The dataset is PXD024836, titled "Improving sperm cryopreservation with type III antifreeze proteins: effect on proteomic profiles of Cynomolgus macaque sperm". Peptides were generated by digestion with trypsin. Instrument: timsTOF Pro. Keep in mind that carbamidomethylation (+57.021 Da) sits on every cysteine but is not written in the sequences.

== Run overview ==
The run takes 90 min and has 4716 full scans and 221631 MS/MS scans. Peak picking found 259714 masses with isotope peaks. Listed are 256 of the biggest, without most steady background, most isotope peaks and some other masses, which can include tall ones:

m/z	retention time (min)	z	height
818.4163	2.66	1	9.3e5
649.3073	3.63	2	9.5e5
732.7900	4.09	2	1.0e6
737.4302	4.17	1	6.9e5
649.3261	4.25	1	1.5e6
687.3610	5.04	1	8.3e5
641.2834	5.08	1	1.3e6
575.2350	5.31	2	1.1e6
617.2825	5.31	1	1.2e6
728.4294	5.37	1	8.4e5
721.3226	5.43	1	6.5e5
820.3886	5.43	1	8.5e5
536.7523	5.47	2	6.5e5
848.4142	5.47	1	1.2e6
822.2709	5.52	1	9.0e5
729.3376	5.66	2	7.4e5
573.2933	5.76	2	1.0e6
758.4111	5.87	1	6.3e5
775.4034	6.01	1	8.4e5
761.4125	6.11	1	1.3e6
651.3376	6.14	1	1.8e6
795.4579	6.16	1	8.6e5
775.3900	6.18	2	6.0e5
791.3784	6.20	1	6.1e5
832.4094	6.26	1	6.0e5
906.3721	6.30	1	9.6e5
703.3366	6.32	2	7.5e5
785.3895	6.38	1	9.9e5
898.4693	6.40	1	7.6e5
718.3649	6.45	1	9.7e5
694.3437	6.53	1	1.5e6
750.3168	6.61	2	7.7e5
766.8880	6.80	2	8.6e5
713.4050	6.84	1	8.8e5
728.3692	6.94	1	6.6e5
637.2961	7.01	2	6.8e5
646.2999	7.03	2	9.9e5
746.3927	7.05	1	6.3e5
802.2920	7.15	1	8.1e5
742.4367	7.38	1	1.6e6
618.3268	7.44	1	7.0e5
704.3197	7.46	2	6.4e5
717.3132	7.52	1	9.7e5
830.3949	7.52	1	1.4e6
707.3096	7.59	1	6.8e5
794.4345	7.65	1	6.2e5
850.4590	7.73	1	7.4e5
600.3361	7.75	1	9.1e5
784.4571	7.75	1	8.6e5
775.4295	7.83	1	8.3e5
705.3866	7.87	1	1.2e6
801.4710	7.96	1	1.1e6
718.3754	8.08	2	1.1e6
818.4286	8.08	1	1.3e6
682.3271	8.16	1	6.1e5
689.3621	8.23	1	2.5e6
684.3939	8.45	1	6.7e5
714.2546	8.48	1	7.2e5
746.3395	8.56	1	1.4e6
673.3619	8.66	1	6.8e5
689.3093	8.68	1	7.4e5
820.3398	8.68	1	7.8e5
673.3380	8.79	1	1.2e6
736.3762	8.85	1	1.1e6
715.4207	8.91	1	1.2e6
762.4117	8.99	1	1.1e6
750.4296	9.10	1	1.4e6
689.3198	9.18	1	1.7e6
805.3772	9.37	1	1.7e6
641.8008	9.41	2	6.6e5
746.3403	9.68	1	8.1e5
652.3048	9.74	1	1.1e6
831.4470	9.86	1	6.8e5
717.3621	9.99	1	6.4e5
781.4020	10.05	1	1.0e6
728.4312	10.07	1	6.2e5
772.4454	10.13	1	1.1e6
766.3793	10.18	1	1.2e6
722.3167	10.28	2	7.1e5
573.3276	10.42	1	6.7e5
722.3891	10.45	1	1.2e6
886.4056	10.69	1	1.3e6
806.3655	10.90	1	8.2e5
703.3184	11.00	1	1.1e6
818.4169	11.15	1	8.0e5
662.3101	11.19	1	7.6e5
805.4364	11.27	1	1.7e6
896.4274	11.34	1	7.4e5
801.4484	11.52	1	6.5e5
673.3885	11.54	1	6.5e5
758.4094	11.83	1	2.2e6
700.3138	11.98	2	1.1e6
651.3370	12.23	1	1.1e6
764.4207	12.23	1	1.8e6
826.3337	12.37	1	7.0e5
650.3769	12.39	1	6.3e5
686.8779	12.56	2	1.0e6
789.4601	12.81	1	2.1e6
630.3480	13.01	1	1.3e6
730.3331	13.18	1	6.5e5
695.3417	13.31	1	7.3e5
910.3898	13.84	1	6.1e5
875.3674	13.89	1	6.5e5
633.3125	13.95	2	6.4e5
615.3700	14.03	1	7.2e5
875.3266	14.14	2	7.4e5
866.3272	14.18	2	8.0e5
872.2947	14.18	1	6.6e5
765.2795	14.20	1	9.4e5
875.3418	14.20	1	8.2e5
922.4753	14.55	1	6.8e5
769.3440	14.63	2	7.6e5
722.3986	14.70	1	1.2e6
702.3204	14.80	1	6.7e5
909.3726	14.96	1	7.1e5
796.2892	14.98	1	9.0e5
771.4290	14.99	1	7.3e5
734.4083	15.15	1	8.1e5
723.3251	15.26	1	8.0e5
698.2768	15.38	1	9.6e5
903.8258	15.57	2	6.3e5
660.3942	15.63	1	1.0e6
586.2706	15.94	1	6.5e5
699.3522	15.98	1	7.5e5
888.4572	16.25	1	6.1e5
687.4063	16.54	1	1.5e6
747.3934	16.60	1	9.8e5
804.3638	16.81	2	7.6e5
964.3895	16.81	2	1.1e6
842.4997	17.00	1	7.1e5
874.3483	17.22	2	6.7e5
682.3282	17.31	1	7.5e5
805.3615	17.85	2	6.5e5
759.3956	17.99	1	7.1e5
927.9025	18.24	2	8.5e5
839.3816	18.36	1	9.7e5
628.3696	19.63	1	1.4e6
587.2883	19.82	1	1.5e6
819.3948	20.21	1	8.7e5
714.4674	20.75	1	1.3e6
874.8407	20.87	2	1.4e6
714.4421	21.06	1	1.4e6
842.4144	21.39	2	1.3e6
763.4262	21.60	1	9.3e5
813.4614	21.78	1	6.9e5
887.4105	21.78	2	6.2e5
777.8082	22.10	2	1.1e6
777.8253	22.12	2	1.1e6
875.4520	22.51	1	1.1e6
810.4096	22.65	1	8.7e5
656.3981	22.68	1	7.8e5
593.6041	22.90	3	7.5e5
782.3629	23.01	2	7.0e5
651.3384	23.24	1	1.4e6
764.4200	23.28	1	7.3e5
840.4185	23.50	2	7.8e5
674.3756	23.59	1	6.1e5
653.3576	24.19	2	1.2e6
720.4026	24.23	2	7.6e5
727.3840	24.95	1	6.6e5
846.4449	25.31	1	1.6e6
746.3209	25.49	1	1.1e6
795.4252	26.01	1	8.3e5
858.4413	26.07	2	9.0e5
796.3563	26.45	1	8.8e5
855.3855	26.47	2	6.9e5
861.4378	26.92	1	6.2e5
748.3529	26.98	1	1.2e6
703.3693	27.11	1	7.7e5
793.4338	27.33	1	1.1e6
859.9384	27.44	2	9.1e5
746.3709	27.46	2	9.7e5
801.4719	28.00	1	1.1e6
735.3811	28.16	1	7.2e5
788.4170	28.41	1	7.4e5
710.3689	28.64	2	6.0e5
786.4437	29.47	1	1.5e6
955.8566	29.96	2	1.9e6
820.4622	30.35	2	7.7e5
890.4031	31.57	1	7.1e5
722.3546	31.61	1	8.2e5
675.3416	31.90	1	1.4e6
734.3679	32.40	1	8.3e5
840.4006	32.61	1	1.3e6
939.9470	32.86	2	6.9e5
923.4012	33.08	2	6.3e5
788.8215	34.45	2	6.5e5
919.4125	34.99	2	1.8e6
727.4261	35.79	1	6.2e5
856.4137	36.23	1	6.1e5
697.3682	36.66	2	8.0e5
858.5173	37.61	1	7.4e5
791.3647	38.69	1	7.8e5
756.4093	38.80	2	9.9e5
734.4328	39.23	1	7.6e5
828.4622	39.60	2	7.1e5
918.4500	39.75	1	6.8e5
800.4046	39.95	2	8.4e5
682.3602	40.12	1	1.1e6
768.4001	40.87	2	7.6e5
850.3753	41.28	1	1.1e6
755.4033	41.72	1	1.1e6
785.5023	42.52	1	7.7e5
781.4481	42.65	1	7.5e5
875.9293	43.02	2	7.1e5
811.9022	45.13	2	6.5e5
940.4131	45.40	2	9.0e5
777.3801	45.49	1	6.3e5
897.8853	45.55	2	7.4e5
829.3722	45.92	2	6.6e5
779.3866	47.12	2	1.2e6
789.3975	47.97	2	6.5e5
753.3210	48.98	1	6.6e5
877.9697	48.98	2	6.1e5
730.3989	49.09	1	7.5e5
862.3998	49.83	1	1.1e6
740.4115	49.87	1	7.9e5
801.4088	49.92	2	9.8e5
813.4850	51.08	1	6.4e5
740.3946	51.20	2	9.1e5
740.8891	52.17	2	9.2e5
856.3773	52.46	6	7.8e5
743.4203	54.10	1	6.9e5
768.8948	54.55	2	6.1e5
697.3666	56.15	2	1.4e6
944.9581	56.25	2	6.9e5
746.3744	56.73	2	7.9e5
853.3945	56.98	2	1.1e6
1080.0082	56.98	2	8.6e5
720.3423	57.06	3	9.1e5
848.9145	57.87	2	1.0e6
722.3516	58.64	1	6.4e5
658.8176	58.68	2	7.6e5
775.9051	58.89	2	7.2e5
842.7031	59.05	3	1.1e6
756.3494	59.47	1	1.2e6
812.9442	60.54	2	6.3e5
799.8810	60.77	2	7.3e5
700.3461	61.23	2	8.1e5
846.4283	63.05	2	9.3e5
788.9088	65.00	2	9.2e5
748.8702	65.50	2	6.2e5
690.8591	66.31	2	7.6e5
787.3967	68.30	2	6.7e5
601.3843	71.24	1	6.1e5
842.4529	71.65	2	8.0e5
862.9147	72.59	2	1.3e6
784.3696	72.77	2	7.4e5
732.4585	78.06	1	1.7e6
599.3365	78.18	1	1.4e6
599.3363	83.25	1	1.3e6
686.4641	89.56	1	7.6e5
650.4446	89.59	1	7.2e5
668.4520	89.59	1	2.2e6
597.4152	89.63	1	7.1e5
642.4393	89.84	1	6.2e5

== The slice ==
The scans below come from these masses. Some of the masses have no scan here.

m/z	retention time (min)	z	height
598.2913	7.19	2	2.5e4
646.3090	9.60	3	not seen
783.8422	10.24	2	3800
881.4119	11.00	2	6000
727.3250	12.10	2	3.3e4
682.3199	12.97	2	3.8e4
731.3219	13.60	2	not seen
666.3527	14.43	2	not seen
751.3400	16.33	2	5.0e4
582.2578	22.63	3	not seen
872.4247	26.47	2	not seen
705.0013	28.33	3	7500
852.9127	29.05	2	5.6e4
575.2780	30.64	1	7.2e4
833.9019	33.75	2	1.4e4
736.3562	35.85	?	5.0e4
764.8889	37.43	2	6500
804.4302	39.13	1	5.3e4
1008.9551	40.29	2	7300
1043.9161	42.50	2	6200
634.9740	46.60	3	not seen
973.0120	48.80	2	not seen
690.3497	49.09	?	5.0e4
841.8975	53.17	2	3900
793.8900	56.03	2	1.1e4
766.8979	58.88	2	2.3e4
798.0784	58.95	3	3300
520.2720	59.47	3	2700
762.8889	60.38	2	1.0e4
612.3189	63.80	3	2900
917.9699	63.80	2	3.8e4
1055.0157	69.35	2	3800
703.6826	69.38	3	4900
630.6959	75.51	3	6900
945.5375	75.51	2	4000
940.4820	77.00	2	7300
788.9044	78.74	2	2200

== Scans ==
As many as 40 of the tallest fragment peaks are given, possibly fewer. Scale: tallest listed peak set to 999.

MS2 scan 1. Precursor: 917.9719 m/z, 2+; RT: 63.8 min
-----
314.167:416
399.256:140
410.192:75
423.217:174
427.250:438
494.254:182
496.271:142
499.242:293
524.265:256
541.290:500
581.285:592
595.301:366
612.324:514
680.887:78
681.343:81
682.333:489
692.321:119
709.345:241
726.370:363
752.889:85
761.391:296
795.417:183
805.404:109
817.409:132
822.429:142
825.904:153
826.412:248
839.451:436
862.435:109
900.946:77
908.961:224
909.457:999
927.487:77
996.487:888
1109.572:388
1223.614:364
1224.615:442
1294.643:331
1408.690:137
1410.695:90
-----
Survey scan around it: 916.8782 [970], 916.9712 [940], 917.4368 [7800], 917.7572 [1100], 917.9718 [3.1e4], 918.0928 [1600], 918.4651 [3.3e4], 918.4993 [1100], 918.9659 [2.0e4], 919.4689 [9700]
Peak labels:
423.217  y3 +FEK
494.254  y4 +A
581.285  y5 +S
682.333  y6 +T
795.417  y7 +L
909.457  y8 +N
996.487  y9 +S
1109.572  y10 +L
1223.614  y11 +N
1294.643  y12 +A
1408.690  y13 +N
761.391  y14^2 +L
825.904  y15^2 +E
314.167  b3 +IAE
427.250  b4 +L
541.290  b5 +N
612.324  b6 +A
726.370  b7 +N
839.451  b8 +L
524.265  b5-NH3
595.301  b6-NH3
709.345  b7-NH3
822.429  b8-NH3
399.256  a4
908.961  precursor-H2O^2
826.412  y15^2 iso1
1224.615  y11 iso1
Best match: IAELNANLSNLTSAFEK 99%

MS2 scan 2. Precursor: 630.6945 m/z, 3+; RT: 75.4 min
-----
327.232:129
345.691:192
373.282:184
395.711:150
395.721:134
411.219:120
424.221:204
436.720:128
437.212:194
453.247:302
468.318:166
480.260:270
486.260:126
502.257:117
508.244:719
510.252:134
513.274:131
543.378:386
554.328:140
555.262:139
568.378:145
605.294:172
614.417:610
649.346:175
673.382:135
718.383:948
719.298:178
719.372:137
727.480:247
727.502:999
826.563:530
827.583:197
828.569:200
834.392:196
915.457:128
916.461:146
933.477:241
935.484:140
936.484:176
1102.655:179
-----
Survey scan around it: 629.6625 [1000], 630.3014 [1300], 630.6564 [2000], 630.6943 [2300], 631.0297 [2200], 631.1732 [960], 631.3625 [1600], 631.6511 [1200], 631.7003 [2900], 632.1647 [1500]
Peak labels:
373.282  y3 +LLK
543.378  y5 +AV
614.417  y6 +A
727.502  y7 +L
826.563  y8 +V
437.212  b4
508.244  b5 +A
605.294  b6 +P
718.383  b7 +I
933.477  b10 +AGS
915.457  b10-H2O
411.219  EAPI internal
916.461  b10-H2O iso1
Best match: AHVEAPIAGSMVLAAVLLK 99%

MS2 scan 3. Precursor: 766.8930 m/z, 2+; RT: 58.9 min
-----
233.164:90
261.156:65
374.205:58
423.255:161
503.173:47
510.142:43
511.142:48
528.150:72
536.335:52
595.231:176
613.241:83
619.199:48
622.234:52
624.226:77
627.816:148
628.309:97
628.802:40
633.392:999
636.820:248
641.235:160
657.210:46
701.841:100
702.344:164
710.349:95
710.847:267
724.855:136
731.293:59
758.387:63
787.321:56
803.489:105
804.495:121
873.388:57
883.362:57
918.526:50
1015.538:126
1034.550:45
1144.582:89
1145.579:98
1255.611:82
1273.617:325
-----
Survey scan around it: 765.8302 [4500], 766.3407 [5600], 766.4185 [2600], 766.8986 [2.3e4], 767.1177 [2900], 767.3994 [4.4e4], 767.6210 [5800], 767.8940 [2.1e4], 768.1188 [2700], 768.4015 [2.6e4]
Peak labels:
423.255  y3 +YLK
536.335  y4 +L
633.392  y5 +P
803.489  y7 +GI
918.526  y8 +D
1015.538  y9 +D[-18.0106]
1144.582  y10 +E
636.820  y11^2 +Q
710.349  y12^2 +F
261.156  b2 +LF
787.321  b7
1273.617  b11
627.816  y11-H2O^2
628.309  y11-NH3^2
701.841  y12-NH3^2
883.362  b8-NH3
1255.611  b11-H2O
233.164  a2
758.387  precursor-NH3^2
374.205  PLY internal
702.344  y12-NH3^2 iso1
1145.579  y10 iso1
Best match: LFQED[-18.0106]DGIPLYLK 85% / something else 15%

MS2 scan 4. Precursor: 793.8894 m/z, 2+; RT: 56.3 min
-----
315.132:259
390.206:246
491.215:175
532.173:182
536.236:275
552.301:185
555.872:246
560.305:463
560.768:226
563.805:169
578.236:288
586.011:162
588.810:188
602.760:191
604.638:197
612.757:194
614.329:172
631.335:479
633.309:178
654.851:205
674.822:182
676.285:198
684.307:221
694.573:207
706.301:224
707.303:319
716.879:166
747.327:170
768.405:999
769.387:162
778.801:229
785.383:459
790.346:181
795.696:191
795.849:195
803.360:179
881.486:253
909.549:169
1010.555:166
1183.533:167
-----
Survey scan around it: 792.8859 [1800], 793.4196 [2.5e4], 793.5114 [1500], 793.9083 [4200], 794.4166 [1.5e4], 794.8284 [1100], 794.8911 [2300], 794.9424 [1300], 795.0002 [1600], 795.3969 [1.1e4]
Peak labels:
390.206  y4
560.305  y6 +AV
768.405  y8 +HA
881.486  y9 +L
654.851  y13^2
578.236  b5
706.301  b6 +Q
614.329  y7-NH3
785.383  precursor-NH3^2
Best match: YDLADQLHAAVGASR 90%

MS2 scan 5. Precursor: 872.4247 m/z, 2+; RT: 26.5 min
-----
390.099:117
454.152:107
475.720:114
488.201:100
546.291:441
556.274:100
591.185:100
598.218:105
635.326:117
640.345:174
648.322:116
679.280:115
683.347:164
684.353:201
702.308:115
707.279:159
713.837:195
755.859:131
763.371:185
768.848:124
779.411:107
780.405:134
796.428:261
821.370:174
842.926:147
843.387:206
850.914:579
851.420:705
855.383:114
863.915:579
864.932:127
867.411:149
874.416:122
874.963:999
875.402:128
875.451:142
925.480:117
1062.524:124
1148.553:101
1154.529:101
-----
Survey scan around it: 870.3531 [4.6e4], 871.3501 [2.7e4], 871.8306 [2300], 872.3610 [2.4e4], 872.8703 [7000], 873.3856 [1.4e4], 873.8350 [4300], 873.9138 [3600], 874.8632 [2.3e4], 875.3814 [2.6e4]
Peak labels:
546.291  y4
683.347  y5 +H
796.428  y6 +L
713.837  y11^2
763.371  y12^2 +V
707.279  b6
779.411  y6-NH3
679.280  a6
863.915  precursor-NH3^2
390.099  DNC internal
Best match: AFVDNCLQLHEAK[+43.0058]R 35% / something else 65%

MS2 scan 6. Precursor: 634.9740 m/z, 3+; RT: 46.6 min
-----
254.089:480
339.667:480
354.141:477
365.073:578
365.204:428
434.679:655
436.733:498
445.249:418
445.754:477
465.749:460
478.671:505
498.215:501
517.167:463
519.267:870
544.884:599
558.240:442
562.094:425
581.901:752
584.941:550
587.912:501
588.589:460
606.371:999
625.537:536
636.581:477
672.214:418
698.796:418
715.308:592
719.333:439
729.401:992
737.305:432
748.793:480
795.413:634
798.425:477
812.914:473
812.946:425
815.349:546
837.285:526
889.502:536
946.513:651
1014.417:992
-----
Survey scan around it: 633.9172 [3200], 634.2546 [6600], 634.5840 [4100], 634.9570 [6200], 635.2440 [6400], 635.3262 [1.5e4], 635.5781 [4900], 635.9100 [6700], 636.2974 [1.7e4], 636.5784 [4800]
Peak labels: no ion series assigned
Best match: no reliable match

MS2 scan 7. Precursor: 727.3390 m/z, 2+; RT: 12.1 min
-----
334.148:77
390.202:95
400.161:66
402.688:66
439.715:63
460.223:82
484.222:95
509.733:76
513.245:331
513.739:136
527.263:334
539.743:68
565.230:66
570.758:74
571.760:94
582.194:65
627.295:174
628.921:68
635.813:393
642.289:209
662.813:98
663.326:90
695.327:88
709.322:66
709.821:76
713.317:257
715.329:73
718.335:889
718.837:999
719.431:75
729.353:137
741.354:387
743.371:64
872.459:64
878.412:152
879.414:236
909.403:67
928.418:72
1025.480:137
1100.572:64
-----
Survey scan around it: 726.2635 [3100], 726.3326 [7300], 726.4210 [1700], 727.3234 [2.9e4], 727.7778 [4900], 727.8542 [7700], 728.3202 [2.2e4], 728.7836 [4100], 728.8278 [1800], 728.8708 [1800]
Peak labels:
390.202  y3 +QSR
527.263  y4 +H
642.289  y5 +D
741.354  y6 +V
878.412  y7 +H
439.715  y7^2
1025.480  y8 +F
513.245  y8^2
570.758  y9^2 +D
627.295  y10^2 +L
662.813  y11^2 +A
713.317  b6
909.403  b8-H2O
718.335  precursor-H2O^2
718.837  precursor-H2O^2 iso1
Best match: EALDFHVDHQSR 99%

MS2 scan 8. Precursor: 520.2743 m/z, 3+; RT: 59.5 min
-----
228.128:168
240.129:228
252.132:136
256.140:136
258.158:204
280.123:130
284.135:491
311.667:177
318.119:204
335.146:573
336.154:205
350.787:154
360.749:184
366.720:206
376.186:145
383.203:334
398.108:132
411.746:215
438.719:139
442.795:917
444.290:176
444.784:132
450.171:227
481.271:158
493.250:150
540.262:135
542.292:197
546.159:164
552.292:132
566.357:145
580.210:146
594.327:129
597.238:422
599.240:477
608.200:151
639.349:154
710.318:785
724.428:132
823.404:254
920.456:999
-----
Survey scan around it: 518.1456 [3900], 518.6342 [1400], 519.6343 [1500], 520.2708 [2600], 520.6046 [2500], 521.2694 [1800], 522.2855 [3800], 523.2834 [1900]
Peak labels:
335.146  y2 +CR
450.171  y3 +D
597.238  y4 +F
710.318  y5 +I
823.404  y6 +I
920.456  y7 +P
284.135  b2 +PW
383.203  b3 +V
639.349  b5 +QK
318.119  y2-NH3
580.210  y4-NH3
493.250  b4-H2O
311.667  b5-NH3^2
256.140  a2
Best match: PWVQKPIIFDCR 99%

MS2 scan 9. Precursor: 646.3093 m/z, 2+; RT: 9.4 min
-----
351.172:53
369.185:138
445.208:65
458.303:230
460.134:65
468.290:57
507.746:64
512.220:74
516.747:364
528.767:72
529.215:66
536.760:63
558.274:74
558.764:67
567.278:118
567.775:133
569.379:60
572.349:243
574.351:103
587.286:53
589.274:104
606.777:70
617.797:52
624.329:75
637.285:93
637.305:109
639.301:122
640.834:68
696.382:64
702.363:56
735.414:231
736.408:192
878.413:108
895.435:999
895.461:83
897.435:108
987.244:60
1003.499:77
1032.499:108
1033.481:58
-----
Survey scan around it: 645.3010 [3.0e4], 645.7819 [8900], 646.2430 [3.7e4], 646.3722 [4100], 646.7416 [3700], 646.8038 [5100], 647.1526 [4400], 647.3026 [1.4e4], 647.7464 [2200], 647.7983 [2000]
Peak labels:
458.303  y4
572.349  y5 +N
735.414  y6 +Y
895.435  y7 +C
1032.499  y8 +H
516.747  y8^2
567.278  y9^2 +T
617.797  y10^2 +T
878.413  y7-NH3
558.274  y9-H2O^2
558.764  y9-NH3^2
637.305  precursor-H2O^2
567.775  y9^2 iso1
Best match: GTTHCYNGLLR 99%

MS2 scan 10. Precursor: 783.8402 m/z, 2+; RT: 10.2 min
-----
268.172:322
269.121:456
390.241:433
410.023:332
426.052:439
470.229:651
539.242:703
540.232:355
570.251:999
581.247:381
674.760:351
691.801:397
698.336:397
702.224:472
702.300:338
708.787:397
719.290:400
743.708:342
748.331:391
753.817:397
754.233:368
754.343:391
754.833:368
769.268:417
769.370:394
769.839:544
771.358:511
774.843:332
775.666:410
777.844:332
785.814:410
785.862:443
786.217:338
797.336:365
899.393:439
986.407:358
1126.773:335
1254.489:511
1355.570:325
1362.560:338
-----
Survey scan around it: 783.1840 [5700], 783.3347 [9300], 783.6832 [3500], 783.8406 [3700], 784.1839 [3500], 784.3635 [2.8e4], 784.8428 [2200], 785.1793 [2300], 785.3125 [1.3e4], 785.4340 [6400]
Peak labels:
470.229  y4
899.393  y7 +ENW
570.251  y9^2 +EQ[-17.0265]
1254.489  y10 +D
748.331  y13^2 +AGI
797.336  b8
539.242  b6-H2O
774.843  precursor-H2O^2
Best match: AAGIDEQ[-17.0265]ENWHEGK 35% / something else 65%

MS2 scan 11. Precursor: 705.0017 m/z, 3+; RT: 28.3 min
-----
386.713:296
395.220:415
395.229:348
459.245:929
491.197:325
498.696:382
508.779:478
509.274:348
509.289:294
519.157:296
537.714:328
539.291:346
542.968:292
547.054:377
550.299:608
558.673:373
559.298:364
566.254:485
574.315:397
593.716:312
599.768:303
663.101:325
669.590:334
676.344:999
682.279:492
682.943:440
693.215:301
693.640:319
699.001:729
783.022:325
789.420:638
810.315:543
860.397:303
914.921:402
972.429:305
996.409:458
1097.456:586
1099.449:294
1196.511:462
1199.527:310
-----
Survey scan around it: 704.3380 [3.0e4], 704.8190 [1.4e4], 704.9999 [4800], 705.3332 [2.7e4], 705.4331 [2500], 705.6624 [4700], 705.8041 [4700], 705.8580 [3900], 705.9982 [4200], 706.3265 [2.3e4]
Peak labels:
566.254  y5
810.315  y7 +ED
996.409  y8 +W
498.696  y8^2
1097.456  y9 +T
1196.511  y10 +V
539.291  b5
676.344  b6 +H
789.420  b7 +L
395.220  b7^2
459.245  b8^2 +Q
508.779  b9^2 +V
559.298  b10^2 +T
386.713  b7-NH3^2
550.299  b10-H2O^2
699.001  precursor-H2O^3
Best match: RLPDGHLQVTWEDCTTGK 90%

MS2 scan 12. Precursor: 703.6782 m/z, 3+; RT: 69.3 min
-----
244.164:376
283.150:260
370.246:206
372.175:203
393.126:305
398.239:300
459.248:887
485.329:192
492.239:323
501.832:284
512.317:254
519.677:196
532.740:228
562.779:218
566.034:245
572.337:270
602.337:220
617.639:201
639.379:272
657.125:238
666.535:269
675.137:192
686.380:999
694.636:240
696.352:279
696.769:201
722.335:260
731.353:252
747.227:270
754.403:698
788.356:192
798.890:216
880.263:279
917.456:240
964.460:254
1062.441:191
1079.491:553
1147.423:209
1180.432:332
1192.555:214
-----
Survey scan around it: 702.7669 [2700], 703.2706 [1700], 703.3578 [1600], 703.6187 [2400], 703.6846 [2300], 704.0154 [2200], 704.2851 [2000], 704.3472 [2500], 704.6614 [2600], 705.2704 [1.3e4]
Peak labels:
244.164  y2 +PK
459.248  y4 +TN
572.337  y5 +L
686.380  y6 +N
964.460  y8 +DY
1079.491  y9 +D
398.239  b4
639.379  b6 +LQ
754.403  b7 +D
917.456  b8 +Y
492.239  YNLT internal
Best match: IANVLQDYLDDYNLTNPK 99%

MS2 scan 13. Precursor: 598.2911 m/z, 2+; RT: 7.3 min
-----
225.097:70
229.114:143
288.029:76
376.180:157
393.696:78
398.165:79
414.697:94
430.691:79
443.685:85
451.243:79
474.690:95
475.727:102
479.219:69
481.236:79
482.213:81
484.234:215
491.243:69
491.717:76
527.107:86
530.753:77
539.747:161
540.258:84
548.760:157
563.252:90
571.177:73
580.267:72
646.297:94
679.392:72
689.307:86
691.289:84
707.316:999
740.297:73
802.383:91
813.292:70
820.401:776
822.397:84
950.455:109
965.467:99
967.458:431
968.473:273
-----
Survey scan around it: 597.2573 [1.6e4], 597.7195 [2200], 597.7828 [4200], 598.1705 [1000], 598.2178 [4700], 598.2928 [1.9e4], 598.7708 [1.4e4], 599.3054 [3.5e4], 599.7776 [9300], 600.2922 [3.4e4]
Peak labels:
707.316  y5
820.401  y6 +L
967.458  y7 +F
484.234  y7^2
548.760  y8^2 +E
229.114  b2 +VE
376.180  b3 +F
689.307  y5-H2O
802.383  y6-H2O
950.455  y7-NH3
475.727  y7-NH3^2
539.747  y8-H2O^2
540.258  y8-NH3^2
Best match: VEFLEEHHR 99%

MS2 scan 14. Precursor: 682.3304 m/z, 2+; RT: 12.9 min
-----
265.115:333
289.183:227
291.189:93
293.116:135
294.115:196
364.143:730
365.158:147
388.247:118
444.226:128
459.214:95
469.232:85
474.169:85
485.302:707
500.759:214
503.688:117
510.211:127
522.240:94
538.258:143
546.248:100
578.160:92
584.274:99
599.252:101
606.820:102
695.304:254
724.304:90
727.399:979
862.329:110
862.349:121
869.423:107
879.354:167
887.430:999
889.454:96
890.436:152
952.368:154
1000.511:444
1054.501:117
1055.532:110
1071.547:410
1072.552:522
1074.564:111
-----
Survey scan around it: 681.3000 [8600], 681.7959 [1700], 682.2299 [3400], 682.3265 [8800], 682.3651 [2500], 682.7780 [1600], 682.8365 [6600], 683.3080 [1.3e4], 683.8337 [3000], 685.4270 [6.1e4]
Peak labels:
289.183  y3 +AAK
388.247  y4 +V
485.302  y5 +P
727.399  y7 +NQ
887.430  y8 +C
1000.511  y9 +I
500.759  y9^2
1071.547  y10 +A
364.143  b3 +YEA
879.354  b7
459.214  b4-H2O
862.329  b7-NH3
265.115  a2
1072.552  y10 iso1
Best match: YEAICNQPVAAK 99%

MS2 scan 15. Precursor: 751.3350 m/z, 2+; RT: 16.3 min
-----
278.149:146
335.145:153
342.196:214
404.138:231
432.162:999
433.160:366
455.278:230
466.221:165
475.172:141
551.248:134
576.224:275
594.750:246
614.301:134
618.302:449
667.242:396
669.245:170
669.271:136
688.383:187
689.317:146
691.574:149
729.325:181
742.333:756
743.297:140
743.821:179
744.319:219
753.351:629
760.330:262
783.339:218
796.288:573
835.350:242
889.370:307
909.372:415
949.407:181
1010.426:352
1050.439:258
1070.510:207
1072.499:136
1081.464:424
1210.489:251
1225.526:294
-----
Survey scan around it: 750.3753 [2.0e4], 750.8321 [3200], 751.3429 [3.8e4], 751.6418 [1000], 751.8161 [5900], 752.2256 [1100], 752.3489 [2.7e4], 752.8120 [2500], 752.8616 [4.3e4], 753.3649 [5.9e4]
Peak labels:
278.149  y2 +MK
742.333  y6
1070.510  y9 +QSL
432.162  b3 +CRN[+0.9840]
760.330  b6 +QSL
889.370  b7 +E
743.297  b6-NH3
669.271  b11-H2O^2
Best match: CRN[+0.9840]QSLEFSTMK 50% / something else 50%

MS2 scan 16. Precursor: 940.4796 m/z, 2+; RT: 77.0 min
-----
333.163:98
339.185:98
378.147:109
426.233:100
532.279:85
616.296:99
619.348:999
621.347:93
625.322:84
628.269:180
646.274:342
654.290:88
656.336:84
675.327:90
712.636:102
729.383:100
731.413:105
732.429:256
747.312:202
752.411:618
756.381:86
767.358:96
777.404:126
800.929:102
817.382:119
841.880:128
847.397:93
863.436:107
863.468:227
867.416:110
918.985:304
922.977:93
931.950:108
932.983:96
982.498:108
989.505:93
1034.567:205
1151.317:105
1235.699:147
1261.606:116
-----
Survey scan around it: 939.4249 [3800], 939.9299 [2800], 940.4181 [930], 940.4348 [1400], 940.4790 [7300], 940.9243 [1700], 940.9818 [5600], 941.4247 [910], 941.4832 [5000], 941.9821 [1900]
Peak labels:
619.348  y5
732.429  y6 +L
863.468  y7 +M
1034.567  y8 +K[+43.0058]
752.411  y13^2
646.274  b6
1261.606  b11
628.269  b6-H2O
Best match: DFNPTATVK[+43.0058]MLPTFVR 40% / something else 60%

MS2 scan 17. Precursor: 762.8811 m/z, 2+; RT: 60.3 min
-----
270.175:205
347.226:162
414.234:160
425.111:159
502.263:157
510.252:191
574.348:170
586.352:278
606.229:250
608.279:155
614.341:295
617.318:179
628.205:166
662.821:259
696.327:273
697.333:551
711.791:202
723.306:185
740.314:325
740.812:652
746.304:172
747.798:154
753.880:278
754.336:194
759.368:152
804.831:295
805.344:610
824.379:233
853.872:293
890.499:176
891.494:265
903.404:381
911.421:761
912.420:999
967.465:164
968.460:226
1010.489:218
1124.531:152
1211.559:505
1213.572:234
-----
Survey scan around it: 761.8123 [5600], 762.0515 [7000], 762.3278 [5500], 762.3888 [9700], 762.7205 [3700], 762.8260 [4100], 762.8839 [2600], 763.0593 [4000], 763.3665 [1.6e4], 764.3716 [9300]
Peak labels:
510.252  y4
696.327  y5 +W
824.379  y6 +Q
911.421  y7 +S
1010.489  y8 +V
1124.531  y9 +N
1211.559  y10 +S
662.821  y11^2 +L
614.341  b6
1213.572  b11-H2O
586.352  a6
753.880  precursor-H2O^2
414.234  LSNV internal
Best match: SLLSNVSQWDTFK 99%

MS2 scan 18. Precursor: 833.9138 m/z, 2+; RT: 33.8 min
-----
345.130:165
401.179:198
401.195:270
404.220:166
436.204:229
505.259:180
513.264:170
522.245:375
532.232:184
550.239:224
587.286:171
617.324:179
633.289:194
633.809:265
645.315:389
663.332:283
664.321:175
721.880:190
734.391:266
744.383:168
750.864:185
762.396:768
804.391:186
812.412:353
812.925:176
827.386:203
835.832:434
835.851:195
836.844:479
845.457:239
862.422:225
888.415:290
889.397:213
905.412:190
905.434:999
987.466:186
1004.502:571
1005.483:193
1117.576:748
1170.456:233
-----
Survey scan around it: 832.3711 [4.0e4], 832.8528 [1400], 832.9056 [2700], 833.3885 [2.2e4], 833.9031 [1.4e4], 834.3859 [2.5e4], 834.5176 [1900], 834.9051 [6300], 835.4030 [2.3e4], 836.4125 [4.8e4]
Peak labels:
404.220  y3 +QTR
633.289  y5 +DN
804.391  y6 +K[+43.0058]
905.434  y7 +T
1004.502  y8 +V
1117.576  y9 +L
550.239  b5
663.332  b6 +L
762.396  b7 +V
888.415  y7-NH3
987.466  y8-NH3
532.232  b5-H2O
645.315  b6-H2O
744.383  b7-H2O
505.259  YDIL internal
Best match: GTYDILVTK[+43.0058]DNQTR 40% / something else 60%

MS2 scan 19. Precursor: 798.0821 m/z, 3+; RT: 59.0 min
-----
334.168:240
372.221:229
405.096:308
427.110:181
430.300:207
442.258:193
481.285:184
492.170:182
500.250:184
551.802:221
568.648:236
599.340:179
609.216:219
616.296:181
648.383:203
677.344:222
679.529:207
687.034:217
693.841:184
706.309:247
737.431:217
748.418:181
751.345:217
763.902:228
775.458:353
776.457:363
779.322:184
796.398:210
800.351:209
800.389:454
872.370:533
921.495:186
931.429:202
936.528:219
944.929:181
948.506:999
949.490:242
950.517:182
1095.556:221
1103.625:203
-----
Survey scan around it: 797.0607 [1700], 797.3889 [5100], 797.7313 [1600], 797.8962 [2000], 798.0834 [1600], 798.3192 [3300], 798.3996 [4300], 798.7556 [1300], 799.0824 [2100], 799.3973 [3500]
Peak labels:
372.221  y3 +PQK
599.340  y6 +GGI
936.528  y9 +TVH
948.506  y18^2
687.034  y19^3 +Y
Best match: LGYYPYIDLTTGVTVHGGIPQK 60% / something else 40%

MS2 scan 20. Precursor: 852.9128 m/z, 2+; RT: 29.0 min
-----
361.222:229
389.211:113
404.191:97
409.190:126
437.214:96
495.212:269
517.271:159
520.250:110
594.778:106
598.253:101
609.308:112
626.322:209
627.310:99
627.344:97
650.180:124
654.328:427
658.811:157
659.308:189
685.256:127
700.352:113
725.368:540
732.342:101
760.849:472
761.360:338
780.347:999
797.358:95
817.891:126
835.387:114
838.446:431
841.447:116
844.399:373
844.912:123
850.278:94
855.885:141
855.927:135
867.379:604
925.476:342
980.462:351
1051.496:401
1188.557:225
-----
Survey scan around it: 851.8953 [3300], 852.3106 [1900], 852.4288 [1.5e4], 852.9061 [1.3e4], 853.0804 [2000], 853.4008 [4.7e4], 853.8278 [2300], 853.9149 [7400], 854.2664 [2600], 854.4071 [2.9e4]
Peak labels:
495.212  y4
780.347  y7 +PST
867.379  y8 +S
980.462  y9 +L
1051.496  y10 +A
1188.557  y11 +H
594.778  y11^2
658.811  y12^2 +Q
732.342  y13^2 +F
760.849  y14^2 +G
389.211  b4
517.271  b5 +Q
654.328  b6 +H
725.368  b7 +A
838.446  b8 +L
925.476  b9 +S
361.222  a4
844.399  precursor-NH3^2
659.308  y12^2 iso1
Best match: ALGFQHALSPSTSTCK 99%

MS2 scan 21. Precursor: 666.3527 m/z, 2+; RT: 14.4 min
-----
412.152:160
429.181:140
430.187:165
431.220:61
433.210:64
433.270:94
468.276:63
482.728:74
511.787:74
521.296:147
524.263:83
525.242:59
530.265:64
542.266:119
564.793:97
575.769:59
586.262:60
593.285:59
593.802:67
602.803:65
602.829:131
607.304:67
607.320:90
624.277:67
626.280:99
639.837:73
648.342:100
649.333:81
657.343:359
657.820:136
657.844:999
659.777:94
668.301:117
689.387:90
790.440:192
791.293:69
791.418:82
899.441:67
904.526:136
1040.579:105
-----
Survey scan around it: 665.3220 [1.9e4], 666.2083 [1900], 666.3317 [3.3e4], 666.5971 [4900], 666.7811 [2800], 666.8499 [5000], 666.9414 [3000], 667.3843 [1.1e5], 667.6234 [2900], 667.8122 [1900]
Peak labels:
433.270  y4
689.387  y6 +QQ
790.440  y7 +T
1040.579  y9 +HL
429.181  b3 +QYH
542.266  b4 +L
899.441  b7 +TQQ
564.793  b9^2 +TK
511.787  y9-H2O^2
593.802  y10-NH3^2
412.152  b3-NH3
524.263  b4-H2O
525.242  b4-NH3
626.280  b5-NH3
657.343  precursor-H2O^2
657.844  precursor-NH3^2
Best match: QYHLTQQTKGK 99%

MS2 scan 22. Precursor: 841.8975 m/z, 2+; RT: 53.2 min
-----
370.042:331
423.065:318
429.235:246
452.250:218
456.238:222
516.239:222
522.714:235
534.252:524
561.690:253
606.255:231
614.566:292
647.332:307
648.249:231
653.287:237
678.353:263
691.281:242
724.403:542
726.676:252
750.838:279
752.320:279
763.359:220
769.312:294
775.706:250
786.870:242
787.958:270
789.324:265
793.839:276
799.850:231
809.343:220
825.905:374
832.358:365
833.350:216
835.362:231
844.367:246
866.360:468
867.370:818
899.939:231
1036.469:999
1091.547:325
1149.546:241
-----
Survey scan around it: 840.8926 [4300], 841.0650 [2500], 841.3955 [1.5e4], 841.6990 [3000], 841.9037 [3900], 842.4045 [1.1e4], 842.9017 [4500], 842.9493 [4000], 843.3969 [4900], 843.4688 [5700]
Peak labels:
752.320  y7
809.343  y8 +G
866.360  y9 +G
1036.469  y11 +GI
1149.546  y12 +I
534.252  b5
647.332  b6 +I
516.239  b5-H2O
Best match: IGSEFIGIGGNYDGAGR 90%

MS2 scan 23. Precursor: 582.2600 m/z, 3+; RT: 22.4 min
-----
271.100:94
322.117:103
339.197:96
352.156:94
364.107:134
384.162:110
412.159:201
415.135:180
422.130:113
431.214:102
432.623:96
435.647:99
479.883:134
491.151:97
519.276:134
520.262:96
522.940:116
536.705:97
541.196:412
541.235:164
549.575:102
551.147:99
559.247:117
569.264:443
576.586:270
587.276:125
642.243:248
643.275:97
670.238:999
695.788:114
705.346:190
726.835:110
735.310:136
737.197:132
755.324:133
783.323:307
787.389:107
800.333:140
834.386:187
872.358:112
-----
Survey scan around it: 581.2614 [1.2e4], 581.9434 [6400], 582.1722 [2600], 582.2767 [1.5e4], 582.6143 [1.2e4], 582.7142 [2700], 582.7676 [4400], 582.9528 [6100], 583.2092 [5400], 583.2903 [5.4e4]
Peak labels:
519.276  y4
705.346  y5 +W
834.386  y6 +E
412.159  b3 +[-17.0265]-QYH
541.196  b4 +E
271.100  b4^2
670.238  b5 +E
783.323  b6 +L
735.310  b11^2
726.835  y11-H2O^2
384.162  a3
642.243  a5
755.324  a6
576.586  precursor-NH3^3
559.247  EWKD internal
Best match: [-17.0265]-QYHEELQEWKDEK 99%

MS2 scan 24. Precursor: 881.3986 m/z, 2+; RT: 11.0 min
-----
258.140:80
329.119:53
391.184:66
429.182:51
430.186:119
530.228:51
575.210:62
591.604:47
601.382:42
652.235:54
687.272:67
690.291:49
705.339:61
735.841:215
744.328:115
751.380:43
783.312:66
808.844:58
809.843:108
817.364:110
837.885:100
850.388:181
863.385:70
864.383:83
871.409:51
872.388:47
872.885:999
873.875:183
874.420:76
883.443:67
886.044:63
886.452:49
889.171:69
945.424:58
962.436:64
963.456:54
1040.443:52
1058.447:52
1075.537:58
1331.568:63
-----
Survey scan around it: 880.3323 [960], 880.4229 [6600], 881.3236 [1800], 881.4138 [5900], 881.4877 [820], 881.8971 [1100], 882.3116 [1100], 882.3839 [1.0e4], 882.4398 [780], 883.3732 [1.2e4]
Against scan 23, this peptide measures about 17.02 Da heavier. The peaks in common include that scan's y5. Moved by the same mass: scan 23's b3 to 429.182, b5 to 687.272.
Peak labels:
391.184  y3 +DEK
705.339  y5 +WK
962.436  y7 +QE
1075.537  y8 +L
735.841  y11^2 +HEE
817.364  y12^2 +Y
429.182  b3 +QYH
687.272  b5 +EE
258.140  y2-H2O
945.424  y7-NH3
783.312  b6-NH3
1040.443  b8-NH3
872.388  precursor-H2O^2
872.885  precursor-NH3^2
Best match: QYHEELQEWKDEK 90%

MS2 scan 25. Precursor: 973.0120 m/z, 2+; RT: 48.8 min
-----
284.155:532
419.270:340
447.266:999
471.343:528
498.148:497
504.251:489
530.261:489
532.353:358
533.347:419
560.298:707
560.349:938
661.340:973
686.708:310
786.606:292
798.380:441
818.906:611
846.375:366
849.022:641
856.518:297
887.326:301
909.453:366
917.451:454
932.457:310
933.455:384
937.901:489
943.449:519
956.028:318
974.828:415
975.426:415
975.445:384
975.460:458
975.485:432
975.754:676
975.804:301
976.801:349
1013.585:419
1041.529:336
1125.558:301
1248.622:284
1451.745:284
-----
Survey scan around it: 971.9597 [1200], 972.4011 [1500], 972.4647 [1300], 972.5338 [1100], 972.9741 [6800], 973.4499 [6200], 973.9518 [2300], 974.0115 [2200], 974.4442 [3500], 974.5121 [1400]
Peak labels:
560.298  y5
661.340  y6 +T
932.457  y9 +GVD
447.266  b4
560.349  b5 +L
419.270  a4
532.353  a5
Best match: PIVHLPENIGVDTPTQSK 90%

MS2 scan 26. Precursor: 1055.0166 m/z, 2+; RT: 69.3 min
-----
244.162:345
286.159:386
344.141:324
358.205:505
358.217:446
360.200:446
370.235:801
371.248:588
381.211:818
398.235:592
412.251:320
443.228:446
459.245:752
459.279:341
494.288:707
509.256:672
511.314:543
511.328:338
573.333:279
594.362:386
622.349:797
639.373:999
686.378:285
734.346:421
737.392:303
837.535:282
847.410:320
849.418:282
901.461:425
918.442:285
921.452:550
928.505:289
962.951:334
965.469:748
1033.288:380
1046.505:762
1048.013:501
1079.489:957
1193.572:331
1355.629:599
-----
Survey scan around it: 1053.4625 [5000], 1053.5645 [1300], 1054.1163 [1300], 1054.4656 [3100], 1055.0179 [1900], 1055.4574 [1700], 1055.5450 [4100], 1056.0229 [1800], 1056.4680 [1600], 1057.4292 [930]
The same neutral mass as scan 12, at another charge and at about the same time. The peaks in common include that scan's b4, b6, y2, y4, y6 and y9.
Peak labels:
244.162  y2 +PK
358.205  y3 +N
459.245  y4 +T
686.378  y6 +NL
1079.489  y9 +DDY
1355.629  y11 +YL
962.951  y16^2
398.235  b4
511.314  b5 +L
639.373  b6 +Q
847.410  y14-H2O^2
381.211  b4-NH3
494.288  b5-NH3
622.349  b6-NH3
1046.505  precursor-NH3^2
344.141  LDD internal
Best match: IANVLQDYLDDYNLTNPK 99%

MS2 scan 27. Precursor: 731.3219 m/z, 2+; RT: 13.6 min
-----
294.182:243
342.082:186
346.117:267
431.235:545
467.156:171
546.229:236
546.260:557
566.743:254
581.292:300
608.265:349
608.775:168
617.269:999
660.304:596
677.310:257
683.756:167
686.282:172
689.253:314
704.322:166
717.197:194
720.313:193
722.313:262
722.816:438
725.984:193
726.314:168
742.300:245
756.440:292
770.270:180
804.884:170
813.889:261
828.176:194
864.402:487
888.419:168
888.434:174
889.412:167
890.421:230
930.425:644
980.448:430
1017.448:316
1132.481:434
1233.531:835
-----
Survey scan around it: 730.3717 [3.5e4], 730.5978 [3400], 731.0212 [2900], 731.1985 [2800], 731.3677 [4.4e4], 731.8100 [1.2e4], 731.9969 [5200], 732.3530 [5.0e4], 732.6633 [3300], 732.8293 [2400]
Peak labels:
294.182  y2 +FK
431.235  y3 +H
546.260  y4 +N[+0.9840]
660.304  y5 +N
888.419  y7 +DL
1017.448  y8 +E
1132.481  y9 +D
566.743  y9^2
1233.531  y10 +T
617.269  y10^2
689.253  b6
608.265  y10-H2O^2
722.313  precursor-H2O^2
722.816  precursor-NH3^2
Best match: EVTDEDLNN[+0.9840]HFK 95%

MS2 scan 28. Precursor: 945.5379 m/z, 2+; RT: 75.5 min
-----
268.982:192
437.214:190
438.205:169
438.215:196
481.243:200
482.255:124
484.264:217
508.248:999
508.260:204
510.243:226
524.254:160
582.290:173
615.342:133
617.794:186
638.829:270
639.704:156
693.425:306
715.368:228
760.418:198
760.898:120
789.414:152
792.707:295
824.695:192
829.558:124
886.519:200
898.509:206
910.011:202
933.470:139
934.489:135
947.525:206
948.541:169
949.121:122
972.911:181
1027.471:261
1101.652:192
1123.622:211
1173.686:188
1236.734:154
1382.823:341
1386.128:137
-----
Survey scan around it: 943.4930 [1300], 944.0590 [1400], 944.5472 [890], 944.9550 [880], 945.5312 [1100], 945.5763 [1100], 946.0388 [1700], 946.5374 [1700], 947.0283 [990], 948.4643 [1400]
The same neutral mass as scan 2, at another charge and at about the same time. Recurring here: scan 2's b4, b5 and b10.
Peak labels:
1101.652  y11
1382.823  y14 +PIA
910.011  y18^2
437.214  b4
508.248  b5 +A
789.414  b8 +PIA
933.470  b10 +GS
582.290  b12^2 +MV
638.829  b13^2 +L
Best match: AHVEAPIAGSMVLAAVLLK 90%

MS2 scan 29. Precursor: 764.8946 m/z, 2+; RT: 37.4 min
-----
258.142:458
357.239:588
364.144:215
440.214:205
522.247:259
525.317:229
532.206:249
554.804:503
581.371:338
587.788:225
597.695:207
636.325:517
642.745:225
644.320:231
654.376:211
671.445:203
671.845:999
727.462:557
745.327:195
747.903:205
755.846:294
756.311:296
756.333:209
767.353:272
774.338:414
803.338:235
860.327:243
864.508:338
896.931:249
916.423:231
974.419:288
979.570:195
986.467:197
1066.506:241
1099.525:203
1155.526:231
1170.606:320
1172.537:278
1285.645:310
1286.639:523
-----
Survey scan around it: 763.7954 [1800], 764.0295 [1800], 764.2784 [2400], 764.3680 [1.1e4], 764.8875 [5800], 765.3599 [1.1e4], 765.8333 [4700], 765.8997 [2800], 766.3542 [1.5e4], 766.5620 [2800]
Peak labels:
357.239  y3 +LPK
727.462  y7
864.508  y8 +H
979.570  y9 +D
554.804  y10^2 +E
636.325  y11^2 +Y
671.845  y12^2 +A
258.142  b3 +SVA
1172.537  b11
1285.645  b12 +L
364.144  AYE internal
Best match: SVAYEDHGITVLPK 99%

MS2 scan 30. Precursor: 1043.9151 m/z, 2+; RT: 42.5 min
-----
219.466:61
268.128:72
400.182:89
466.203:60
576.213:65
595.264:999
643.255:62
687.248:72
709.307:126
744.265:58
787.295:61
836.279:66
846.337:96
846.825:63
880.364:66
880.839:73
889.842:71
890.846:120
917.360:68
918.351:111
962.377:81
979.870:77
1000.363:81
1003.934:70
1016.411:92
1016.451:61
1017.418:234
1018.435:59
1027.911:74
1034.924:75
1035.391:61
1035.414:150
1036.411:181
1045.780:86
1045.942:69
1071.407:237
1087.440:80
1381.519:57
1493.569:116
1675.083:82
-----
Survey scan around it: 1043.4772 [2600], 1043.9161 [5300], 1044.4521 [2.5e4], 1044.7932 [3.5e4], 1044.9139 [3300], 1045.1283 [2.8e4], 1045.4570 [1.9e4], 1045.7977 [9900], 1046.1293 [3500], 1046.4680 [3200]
Peak labels:
595.264  y6
709.307  y7 +N
1000.363  y9 +CM
1071.407  y10 +A
466.203  b4
917.360  b7 +CQY
1016.411  b8 +V
1087.440  b9 +A
880.839  b15-NH3^2
1035.414  precursor-NH3^2
Best match: DVHNCQYVACMNPTSGSF 90%

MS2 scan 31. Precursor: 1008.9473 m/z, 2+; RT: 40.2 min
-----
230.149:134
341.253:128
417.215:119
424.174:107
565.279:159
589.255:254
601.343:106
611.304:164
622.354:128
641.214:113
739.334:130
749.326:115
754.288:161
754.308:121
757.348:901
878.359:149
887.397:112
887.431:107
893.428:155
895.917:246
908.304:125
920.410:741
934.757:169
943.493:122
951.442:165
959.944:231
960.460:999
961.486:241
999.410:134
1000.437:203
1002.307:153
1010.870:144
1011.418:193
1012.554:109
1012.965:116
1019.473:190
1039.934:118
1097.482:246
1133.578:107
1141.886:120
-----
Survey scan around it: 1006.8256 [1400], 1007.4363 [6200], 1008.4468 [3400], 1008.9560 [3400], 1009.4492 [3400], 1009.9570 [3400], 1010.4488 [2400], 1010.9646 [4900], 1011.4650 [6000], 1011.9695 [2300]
Peak labels:
417.215  y3 +QNR
589.255  y5 +GD
757.348  y7 +PA
920.410  y8 +Y
1019.473  y9 +V
230.149  b2 +KT
641.214  b5 +S[+79.9663]ED
754.308  b6 +I
1097.482  b9 +MLV
739.334  y7-H2O
895.917  y16-H3PO4^2
959.944  precursor-H3PO4^2
1000.437  precursor-NH3^2
Best match: KTS[+79.9663]EDIMLVYPAGDQNR 85% / KT[+79.9663]SEDIMLVYPAGDQNR 10%

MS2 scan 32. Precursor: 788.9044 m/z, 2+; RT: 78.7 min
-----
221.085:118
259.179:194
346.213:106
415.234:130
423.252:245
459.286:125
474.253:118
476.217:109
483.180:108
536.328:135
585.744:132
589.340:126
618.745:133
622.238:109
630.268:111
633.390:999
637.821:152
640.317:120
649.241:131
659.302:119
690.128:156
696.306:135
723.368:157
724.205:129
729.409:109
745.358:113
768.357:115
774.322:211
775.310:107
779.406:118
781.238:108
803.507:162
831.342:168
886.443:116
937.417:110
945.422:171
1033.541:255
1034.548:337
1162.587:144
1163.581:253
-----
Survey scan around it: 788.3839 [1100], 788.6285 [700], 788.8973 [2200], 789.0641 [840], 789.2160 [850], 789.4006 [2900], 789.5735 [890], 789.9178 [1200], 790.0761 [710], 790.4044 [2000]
Compared with scan 3, the neutral mass is about 44.02 Da heavier. The peaks in common include scan 3's y3, y4, y5 and y7. Moved by the same mass: scan 3's b7 to 831.342.
Peak labels:
423.252  y3 +YLK
536.328  y4 +L
633.390  y5 +P
803.507  y7 +GI
1033.541  y9 +DD
1162.587  y10 +E
415.234  b3 +[+26.0157]-LFQ
659.302  b5 +ED
774.322  b6 +D
831.342  b7 +G
259.179  a2
Best match: [+26.0157]-LFQEDDGIPLYLK 90%

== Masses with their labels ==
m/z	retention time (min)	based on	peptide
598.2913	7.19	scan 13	VEFLEEHHR
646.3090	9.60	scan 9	GTTHCYNGLLR
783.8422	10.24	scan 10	AAGIDEQ[-17.0265]ENWHEGK (only a guess)
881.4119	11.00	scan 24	QYHEELQEWKDEK
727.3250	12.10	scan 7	EALDFHVDHQSR
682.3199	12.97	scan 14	YEAICNQPVAAK
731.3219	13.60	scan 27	EVTDEDLNN[+0.9840]HFK
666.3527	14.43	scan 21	QYHLTQQTKGK
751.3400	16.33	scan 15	CRN[+0.9840]QSLEFSTMK (uncertain)
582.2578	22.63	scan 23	[-17.0265]-QYHEELQEWKDEK
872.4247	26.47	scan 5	AFVDNCLQLHEAK[+43.0058]R (only a guess)
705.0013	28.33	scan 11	RLPDGHLQVTWEDCTTGK
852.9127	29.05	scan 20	ALGFQHALSPSTSTCK
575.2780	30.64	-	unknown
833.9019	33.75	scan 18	GTYDILVTK[+43.0058]DNQTR (only a guess)
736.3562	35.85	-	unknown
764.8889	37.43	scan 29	SVAYEDHGITVLPK
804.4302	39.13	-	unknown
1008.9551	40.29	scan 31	KTS[+79.9663]EDIMLVYPAGDQNR (site uncertain)
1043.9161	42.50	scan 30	DVHNCQYVACMNPTSGSF
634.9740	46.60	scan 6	unknown
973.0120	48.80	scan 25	PIVHLPENIGVDTPTQSK
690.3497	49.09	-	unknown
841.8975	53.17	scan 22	IGSEFIGIGGNYDGAGR
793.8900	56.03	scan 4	YDLADQLHAAVGASR
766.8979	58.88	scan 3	LFQED[-18.0106]DGIPLYLK
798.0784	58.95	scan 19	LGYYPYIDLTTGVTVHGGIPQK (uncertain)
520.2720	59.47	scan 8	PWVQKPIIFDCR
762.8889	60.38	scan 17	SLLSNVSQWDTFK
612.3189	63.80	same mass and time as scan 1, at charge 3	IAELNANLSNLTSAFEK
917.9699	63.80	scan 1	IAELNANLSNLTSAFEK
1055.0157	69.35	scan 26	IANVLQDYLDDYNLTNPK
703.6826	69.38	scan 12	IANVLQDYLDDYNLTNPK
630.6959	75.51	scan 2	AHVEAPIAGSMVLAAVLLK
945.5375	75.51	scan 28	AHVEAPIAGSMVLAAVLLK
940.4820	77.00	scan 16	DFNPTATVK[+43.0058]MLPTFVR (only a guess)
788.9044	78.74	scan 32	[+26.0157]-LFQEDDGIPLYLK